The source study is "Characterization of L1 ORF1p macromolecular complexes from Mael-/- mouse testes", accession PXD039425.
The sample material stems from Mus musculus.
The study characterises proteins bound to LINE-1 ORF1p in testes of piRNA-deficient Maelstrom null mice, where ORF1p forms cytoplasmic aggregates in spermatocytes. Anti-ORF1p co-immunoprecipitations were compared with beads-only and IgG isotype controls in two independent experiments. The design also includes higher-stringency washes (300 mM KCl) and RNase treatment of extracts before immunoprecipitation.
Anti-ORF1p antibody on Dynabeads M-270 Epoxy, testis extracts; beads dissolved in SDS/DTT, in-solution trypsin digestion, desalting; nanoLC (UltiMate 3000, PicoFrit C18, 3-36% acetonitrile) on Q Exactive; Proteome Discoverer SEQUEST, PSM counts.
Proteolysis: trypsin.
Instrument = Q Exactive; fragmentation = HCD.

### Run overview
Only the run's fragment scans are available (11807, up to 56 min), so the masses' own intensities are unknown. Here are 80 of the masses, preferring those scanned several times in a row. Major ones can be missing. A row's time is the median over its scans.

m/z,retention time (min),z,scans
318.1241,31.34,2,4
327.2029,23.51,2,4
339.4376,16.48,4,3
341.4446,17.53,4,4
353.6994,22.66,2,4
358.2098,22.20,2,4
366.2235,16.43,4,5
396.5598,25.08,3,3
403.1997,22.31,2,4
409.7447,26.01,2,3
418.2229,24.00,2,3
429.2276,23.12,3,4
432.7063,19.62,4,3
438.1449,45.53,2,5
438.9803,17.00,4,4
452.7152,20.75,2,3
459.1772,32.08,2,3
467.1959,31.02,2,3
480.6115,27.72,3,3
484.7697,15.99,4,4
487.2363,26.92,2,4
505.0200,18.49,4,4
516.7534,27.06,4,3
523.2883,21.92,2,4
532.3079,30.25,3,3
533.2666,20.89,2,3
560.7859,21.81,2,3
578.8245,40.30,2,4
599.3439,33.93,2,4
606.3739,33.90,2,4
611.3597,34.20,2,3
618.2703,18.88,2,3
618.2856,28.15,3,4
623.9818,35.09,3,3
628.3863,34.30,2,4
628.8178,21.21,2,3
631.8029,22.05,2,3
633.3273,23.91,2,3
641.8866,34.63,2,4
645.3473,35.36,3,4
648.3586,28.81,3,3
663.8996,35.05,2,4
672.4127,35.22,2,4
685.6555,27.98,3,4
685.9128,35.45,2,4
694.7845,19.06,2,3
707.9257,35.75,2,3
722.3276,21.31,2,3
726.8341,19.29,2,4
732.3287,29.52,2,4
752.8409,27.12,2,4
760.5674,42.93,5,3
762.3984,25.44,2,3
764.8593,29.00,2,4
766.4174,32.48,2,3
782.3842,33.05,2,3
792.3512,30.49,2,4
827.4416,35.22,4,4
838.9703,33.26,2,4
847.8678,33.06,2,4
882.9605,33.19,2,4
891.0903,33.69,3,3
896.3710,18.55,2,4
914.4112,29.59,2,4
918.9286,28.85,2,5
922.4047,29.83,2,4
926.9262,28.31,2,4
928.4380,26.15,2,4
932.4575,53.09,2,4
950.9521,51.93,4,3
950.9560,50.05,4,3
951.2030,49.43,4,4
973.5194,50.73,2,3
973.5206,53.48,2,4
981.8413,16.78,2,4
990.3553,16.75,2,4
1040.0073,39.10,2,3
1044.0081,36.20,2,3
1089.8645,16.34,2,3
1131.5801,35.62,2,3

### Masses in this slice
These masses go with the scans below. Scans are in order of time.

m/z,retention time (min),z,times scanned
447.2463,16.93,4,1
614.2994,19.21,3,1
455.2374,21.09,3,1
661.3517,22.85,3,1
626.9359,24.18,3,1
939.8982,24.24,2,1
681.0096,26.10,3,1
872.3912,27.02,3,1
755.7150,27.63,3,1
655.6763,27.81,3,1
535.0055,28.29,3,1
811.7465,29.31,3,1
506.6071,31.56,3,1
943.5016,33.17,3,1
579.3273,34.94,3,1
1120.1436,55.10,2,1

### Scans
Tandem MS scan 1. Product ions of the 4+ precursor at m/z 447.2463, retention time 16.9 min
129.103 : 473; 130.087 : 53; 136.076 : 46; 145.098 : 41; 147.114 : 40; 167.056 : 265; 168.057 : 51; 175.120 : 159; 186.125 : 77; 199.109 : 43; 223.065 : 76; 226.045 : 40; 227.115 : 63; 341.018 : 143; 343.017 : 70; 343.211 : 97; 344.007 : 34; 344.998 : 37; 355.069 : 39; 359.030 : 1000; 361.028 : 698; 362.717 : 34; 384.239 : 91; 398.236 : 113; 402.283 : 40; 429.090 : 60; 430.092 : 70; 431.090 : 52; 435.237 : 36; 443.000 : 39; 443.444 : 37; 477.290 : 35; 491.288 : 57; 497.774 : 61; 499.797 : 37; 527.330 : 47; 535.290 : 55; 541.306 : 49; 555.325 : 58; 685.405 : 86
Annotated peaks: {"129.103": "y1-H2O", "130.087": "y1-NH3", "147.114": "y1", "227.115": "b2-NH3", "362.717": "b6++", "398.236": "b7++", "491.288": "b9++"}
Candidate: RSRPLNAVSQDGKETK
Probability: 90%
Runners-up: none in contention

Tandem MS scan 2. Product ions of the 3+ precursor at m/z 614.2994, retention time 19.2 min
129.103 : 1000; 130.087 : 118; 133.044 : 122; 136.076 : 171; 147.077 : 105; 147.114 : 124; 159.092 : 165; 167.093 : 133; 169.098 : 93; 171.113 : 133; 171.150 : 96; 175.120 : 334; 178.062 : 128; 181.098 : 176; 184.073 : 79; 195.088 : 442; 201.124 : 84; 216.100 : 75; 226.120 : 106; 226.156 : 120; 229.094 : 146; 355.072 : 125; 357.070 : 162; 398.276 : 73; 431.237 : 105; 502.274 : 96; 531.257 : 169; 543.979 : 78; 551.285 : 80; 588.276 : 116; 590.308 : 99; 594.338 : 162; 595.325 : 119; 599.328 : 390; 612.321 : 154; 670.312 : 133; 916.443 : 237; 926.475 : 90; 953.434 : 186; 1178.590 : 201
Annotated peaks: {"175.120": "y1", "216.100": "b2", "431.237": "y5", "502.274": "y6", "588.276": "b5", "599.328": "y7", "670.312": "b12++", "926.475": "y10"}
Candidate: SQRSEPTEPTEPAGAAGR
Probability: 90%
Runners-up: none in contention

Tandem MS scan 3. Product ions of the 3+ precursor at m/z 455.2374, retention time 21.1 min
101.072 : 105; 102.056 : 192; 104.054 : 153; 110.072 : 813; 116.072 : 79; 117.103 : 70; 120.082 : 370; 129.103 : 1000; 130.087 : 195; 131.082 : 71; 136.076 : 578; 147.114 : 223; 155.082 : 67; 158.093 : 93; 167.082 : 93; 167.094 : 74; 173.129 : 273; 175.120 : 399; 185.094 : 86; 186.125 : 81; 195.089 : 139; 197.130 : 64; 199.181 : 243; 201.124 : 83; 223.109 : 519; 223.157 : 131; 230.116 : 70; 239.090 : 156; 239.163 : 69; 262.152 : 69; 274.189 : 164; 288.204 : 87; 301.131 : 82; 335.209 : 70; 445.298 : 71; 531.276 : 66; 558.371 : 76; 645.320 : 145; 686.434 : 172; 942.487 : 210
Annotated peaks: {"101.072": "immonium Q", "104.054": "immonium M", "110.072": "immonium H", "158.093": "y1-NH3", "175.120": "y1", "531.276": "y4", "645.320": "y6", "942.487": "y9"}
Candidate: VQGHPSLGGPMQR
Probability: 90%
Runners-up: none in contention

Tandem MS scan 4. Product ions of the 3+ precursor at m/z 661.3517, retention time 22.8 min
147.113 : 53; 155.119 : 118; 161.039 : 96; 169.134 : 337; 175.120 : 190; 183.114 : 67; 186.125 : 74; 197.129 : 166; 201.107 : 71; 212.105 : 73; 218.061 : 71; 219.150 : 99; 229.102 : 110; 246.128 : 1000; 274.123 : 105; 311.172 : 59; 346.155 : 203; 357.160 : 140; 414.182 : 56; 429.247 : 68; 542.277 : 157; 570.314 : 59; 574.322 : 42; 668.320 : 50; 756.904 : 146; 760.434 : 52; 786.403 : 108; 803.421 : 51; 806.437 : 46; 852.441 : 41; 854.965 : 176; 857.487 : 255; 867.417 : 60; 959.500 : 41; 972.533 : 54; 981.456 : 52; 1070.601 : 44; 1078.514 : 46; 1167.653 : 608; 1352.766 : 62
Annotated peaks: {"169.134": "PV-CO internal", "175.120": "y1", "186.125": "GK internal", "197.129": "PV internal", "212.105": "NP internal", "218.061": "C(cam)G internal", "246.128": "a2", "274.123": "b2", "311.172": "PVN internal", "346.155": "C(cam)GK internal", "357.160": "PVC(cam) internal", "414.182": "PVC(cam)G internal", "429.247": "y7++", "542.277": "PVC(cam)GK internal", "570.314": "y15+++", "756.904": "y13++", "760.434": "y6", "806.437": "y14++", "854.965": "y15++", "857.487": "y7", "1070.601": "y9", "1167.653": "y10", "1352.766": "y12"}
Candidate: C(cam)LPVC(cam)GKPVNPVTQKER
Probability: 99%
Runners-up: none in contention
Likely interfering peptide: LEPNAQAQMYR, 2+, precursor 660.83. Ions: y5 668.320, y7 867.417, y8 981.456, y9 1078.514

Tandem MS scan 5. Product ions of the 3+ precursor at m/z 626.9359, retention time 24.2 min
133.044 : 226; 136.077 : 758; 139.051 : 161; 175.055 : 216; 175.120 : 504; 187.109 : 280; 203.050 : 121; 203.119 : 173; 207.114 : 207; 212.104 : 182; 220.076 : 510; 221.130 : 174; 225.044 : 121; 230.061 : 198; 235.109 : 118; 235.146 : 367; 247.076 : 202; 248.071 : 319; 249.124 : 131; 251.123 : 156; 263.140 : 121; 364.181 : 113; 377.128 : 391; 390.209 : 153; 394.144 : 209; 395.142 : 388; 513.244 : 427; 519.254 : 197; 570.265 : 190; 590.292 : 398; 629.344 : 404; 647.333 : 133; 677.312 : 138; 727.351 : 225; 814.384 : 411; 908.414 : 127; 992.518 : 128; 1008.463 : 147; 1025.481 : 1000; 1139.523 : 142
Annotated peaks: {"133.044": "a1", "175.120": "y1", "207.114": "SF-CO internal", "212.104": "NP internal", "220.076": "a2", "230.061": "b2-H2O", "235.109": "SF internal", "247.076": "MD internal", "248.071": "b2", "251.123": "y4-H2O++", "364.181": "y6++", "377.128": "b3-H2O", "390.209": "y3", "394.144": "FMD internal", "395.142": "b3", "513.244": "y9++", "519.254": "y4", "570.265": "y10++", "590.292": "y5", "677.312": "y12++", "727.351": "y6", "814.384": "y7", "1008.463": "y9-NH3", "1025.481": "y9", "1139.523": "y10"}
Candidate: C(cam)SFMDVNPNSHAEQSR
Probability: 99%
Runners-up: none in contention

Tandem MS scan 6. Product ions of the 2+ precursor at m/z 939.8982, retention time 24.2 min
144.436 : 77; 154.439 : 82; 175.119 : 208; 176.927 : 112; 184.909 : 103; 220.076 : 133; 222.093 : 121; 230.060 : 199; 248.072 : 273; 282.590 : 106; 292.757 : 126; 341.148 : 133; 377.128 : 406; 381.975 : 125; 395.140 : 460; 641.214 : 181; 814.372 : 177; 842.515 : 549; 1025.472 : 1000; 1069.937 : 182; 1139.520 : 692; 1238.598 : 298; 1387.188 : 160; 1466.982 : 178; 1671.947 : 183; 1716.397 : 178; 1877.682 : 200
Same neutral mass as scan 5, at another charge and at about the same time. Shared peaks include that scan's b2, b3, y1, y7, y9 and y10.
Annotated peaks: {"175.119": "y1", "220.076": "a2", "230.060": "b2-H2O", "248.072": "b2", "377.128": "b3-H2O", "395.140": "b3", "641.214": "b5", "814.372": "y7", "1025.472": "y9", "1139.520": "y10", "1238.598": "y11"}
Candidate: C(cam)SFMDVNPNSHAEQSR
Probability: 90%
Runners-up: none in contention

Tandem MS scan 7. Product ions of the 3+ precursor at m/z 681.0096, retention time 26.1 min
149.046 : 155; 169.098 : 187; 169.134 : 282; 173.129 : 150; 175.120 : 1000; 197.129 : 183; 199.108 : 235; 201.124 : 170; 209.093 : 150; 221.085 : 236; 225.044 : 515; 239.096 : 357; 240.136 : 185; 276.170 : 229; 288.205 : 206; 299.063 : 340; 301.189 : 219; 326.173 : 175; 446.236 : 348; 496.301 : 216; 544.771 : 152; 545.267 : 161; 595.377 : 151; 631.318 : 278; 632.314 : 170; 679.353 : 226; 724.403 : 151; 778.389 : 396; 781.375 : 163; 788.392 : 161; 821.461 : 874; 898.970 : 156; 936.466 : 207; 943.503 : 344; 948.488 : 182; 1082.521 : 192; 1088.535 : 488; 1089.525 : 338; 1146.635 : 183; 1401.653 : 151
Annotated peaks: {"175.120": "y1", "446.236": "y4", "631.318": "y6", "632.314": "b13++", "778.389": "y7", "781.375": "b8", "948.488": "y9"}
Candidate: NMGPRPGAPSQGLFGQPSSR
Probability: 90%
Runners-up: none in contention

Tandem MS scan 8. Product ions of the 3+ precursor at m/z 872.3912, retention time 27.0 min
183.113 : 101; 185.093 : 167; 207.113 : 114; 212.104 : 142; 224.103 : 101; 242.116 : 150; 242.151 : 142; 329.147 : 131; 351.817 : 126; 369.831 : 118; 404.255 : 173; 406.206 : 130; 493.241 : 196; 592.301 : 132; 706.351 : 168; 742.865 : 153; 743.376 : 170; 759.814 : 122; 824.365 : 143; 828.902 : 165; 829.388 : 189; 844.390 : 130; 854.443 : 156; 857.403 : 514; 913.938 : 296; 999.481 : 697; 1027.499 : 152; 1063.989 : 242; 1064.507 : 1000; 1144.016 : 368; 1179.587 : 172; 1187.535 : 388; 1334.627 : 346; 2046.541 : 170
Annotated peaks: {"185.093": "PS internal", "212.104": "PN internal", "224.103": "b3-H2O", "242.116": "b3", "329.147": "b4", "406.206": "y4", "493.241": "y5", "592.301": "y6", "706.351": "y7", "742.865": "y13++", "828.902": "y15++", "857.403": "y16++", "913.938": "y17++", "999.481": "y19++", "1063.989": "y20++", "1064.507": "y10", "1144.016": "y21++", "1187.535": "y22++"}
Candidate: SGPSC(cam)EGNLGGDRYTPNFNVSSSGR
Probability: 98%
Runners-up: none in contention

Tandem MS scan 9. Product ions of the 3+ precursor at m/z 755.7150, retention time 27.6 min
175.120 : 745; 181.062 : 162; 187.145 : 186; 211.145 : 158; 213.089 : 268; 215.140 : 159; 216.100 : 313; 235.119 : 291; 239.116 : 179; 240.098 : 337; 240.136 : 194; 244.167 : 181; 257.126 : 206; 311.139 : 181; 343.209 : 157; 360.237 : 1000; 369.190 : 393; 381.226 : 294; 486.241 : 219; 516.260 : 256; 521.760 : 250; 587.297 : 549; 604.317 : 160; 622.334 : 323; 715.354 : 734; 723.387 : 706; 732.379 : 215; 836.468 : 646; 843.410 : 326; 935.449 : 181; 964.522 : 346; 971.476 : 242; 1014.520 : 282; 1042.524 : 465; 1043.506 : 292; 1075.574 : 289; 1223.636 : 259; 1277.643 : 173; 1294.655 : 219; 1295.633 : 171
Annotated peaks: {"175.120": "y1", "187.145": "LT-CO internal", "213.089": "PD internal", "215.140": "LT internal", "257.126": "QQ internal", "343.209": "y3-NH3", "360.237": "y3", "369.190": "b3", "486.241": "b8++", "516.260": "b4", "521.760": "b9++", "587.297": "b5", "622.334": "y5", "715.354": "b6", "723.387": "y6", "836.468": "y7", "843.410": "b7", "964.522": "y8", "971.476": "b8", "1223.636": "y10", "1277.643": "y11-NH3", "1294.655": "y11"}
Candidate: RPDFAQQQAMQQLTFDGKR
Probability: 99%
Runners-up: none in contention

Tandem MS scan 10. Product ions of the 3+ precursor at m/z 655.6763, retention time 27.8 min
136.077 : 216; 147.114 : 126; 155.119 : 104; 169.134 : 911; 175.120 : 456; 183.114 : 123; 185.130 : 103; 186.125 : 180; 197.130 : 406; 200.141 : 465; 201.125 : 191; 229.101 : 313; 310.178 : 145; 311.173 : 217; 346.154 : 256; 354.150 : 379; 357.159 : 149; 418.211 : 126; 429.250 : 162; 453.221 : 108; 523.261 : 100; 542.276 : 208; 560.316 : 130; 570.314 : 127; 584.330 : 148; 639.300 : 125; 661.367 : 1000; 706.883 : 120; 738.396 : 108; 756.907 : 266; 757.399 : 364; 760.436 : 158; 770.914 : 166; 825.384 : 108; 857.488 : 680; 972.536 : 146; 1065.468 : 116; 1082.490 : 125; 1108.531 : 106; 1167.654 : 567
Against scan 4, this peptide measures about 17.03 Da lighter. Recurring here: that scan's y1, y6, y7, y7++, y10, y13++ and y15+++.
Annotated peaks: {"169.134": "PV-CO internal", "175.120": "y1", "183.114": "VT-H2O internal", "186.125": "GK internal", "197.130": "PV internal", "201.125": "VT internal", "229.101": "a2", "311.173": "PVN internal", "346.154": "C(cam)GK internal", "354.150": "b3", "357.159": "PVC(cam) internal", "429.250": "y7++", "453.221": "b4", "542.276": "PVC(cam)GK internal", "560.316": "y4", "570.314": "y15+++", "584.330": "y10++", "661.367": "y5", "756.907": "y13++", "760.436": "y6", "857.488": "y7", "1108.531": "b10", "1167.654": "y10"}
Candidate: C(pyrocam)LPVC(cam)GKPVNPVTQKER
Probability: 70%
Runners-up: none in contention

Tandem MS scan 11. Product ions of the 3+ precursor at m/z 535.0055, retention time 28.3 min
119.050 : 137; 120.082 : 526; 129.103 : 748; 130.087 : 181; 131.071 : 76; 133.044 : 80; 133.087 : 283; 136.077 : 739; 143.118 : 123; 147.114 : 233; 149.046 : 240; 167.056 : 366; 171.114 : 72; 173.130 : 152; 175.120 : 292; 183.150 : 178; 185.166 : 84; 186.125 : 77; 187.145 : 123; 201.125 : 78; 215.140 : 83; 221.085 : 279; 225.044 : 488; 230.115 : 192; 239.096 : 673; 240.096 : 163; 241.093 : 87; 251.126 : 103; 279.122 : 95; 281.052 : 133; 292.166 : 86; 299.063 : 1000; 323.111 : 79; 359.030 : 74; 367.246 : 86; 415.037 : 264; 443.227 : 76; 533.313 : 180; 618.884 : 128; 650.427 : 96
Annotated peaks: -
Candidate: no peptide assigned

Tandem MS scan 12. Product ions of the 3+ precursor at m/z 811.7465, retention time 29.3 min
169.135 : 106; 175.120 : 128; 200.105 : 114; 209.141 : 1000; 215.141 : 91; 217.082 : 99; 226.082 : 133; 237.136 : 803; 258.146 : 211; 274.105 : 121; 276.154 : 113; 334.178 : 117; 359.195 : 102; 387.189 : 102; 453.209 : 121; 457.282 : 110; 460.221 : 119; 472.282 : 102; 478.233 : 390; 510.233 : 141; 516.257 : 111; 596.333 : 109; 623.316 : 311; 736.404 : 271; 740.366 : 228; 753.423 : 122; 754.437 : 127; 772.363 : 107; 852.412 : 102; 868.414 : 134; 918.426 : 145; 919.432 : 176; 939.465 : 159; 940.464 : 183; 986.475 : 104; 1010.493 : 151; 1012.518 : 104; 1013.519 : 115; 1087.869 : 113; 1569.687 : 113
Annotated peaks: {"200.105": "QA internal", "209.141": "a2", "217.082": "TD internal", "237.136": "b2", "258.146": "y2-H2O", "274.105": "TDG internal", "276.154": "y2", "334.178": "YVA internal", "387.189": "TDGL internal", "453.209": "b4", "460.221": "y4-H2O", "478.233": "y4", "510.233": "b5", "623.316": "b6", "736.404": "b7", "740.366": "y6", "868.414": "y7", "939.465": "y8", "940.464": "y8 isotope", "1010.493": "y9"}
Candidate: HVTDGLLKGTDASQAAQYVAMEK
Probability: 99%
Runners-up: none in contention

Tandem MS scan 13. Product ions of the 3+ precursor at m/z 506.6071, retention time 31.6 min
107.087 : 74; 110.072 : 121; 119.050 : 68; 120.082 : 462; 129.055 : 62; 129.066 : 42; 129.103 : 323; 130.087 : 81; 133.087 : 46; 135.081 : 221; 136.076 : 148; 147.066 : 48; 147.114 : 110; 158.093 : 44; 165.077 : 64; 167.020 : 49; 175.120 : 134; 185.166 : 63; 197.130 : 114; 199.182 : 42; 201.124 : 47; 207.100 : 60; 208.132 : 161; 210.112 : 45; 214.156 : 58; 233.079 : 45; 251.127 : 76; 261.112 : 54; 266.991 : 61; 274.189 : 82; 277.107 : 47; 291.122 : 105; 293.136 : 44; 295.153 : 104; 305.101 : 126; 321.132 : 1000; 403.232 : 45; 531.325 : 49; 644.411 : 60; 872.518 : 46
Annotated peaks: {"158.093": "y1-NH3", "175.120": "y1", "214.156": "a2", "274.189": "y2", "403.232": "y3", "531.325": "y4", "644.411": "y5", "872.518": "y7"}
Candidate: QLGSMEEVLKEVR
Probability: 90%
Runners-up: none in contention

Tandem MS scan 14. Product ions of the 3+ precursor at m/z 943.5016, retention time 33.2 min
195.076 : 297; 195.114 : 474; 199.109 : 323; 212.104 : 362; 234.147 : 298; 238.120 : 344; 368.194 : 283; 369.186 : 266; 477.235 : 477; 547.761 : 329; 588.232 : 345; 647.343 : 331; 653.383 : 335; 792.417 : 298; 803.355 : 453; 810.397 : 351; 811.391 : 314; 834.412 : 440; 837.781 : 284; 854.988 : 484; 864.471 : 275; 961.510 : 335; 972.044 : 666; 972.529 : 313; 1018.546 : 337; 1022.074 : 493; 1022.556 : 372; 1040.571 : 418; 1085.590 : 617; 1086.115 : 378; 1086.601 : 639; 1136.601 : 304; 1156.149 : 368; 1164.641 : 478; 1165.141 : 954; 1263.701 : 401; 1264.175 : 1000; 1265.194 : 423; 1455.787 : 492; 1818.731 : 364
Annotated peaks: {"212.104": "PGG internal", "369.186": "y3-NH3", "653.383": "y6", "854.988": "y18++", "864.471": "y9", "961.510": "y10", "972.044": "y20++", "1018.546": "y11", "1085.590": "y23++", "1164.641": "y25++", "1165.141": "y25++ isotope", "1263.701": "y27++", "1455.787": "y16"}
Candidate: GMNPTGTGAVSFPRPGGLLGPGPGPGLNPR
Probability: 90%
Runners-up: none in contention

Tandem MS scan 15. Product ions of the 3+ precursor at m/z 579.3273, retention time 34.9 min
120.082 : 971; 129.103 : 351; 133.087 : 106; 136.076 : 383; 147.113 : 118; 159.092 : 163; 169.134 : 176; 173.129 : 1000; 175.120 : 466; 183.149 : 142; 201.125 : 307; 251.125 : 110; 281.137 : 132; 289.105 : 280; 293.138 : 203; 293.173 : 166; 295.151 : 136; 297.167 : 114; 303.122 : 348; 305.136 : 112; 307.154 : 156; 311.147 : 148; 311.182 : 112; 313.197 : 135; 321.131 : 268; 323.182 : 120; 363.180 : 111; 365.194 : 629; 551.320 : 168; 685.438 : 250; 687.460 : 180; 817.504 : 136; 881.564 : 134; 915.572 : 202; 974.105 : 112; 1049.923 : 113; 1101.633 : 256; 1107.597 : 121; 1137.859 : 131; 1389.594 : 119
Annotated peaks: {"120.082": "immonium F", "173.129": "a2", "175.120": "y1", "201.125": "b2", "551.320": "y10++", "687.460": "y6", "915.572": "y8", "1101.633": "y10"}
Candidate: SLFSSIGEVESAKLIR
Probability: 90%
Runners-up: none in contention

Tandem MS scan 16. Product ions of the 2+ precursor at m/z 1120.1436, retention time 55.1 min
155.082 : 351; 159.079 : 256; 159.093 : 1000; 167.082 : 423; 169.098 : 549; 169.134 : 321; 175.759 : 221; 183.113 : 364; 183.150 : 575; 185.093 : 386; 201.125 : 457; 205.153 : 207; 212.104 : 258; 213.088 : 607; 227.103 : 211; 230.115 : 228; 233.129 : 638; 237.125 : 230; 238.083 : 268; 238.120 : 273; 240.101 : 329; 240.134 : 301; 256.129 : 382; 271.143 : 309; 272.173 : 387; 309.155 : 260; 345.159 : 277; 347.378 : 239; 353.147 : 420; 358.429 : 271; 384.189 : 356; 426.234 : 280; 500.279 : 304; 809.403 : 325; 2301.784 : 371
Annotated peaks: -
Candidate: not identified

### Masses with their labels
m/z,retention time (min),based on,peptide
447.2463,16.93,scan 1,RSRPLNAVSQDGKETK
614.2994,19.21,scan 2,SQRSEPTEPTEPAGAAGR
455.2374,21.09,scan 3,VQGHPSLGGPMQR
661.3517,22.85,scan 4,C(cam)LPVC(cam)GKPVNPVTQKER
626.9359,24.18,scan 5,C(cam)SFMDVNPNSHAEQSR
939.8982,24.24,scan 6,C(cam)SFMDVNPNSHAEQSR
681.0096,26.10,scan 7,NMGPRPGAPSQGLFGQPSSR
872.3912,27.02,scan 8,SGPSC(cam)EGNLGGDRYTPNFNVSSSGR
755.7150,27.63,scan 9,RPDFAQQQAMQQLTFDGKR
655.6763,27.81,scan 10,C(pyrocam)LPVC(cam)GKPVNPVTQKER (uncertain)
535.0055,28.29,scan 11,no label
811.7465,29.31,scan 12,HVTDGLLKGTDASQAAQYVAMEK
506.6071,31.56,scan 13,QLGSMEEVLKEVR
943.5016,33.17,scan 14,GMNPTGTGAVSFPRPGGLLGPGPGPGLNPR
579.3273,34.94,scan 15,SLFSSIGEVESAKLIR
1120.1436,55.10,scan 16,no label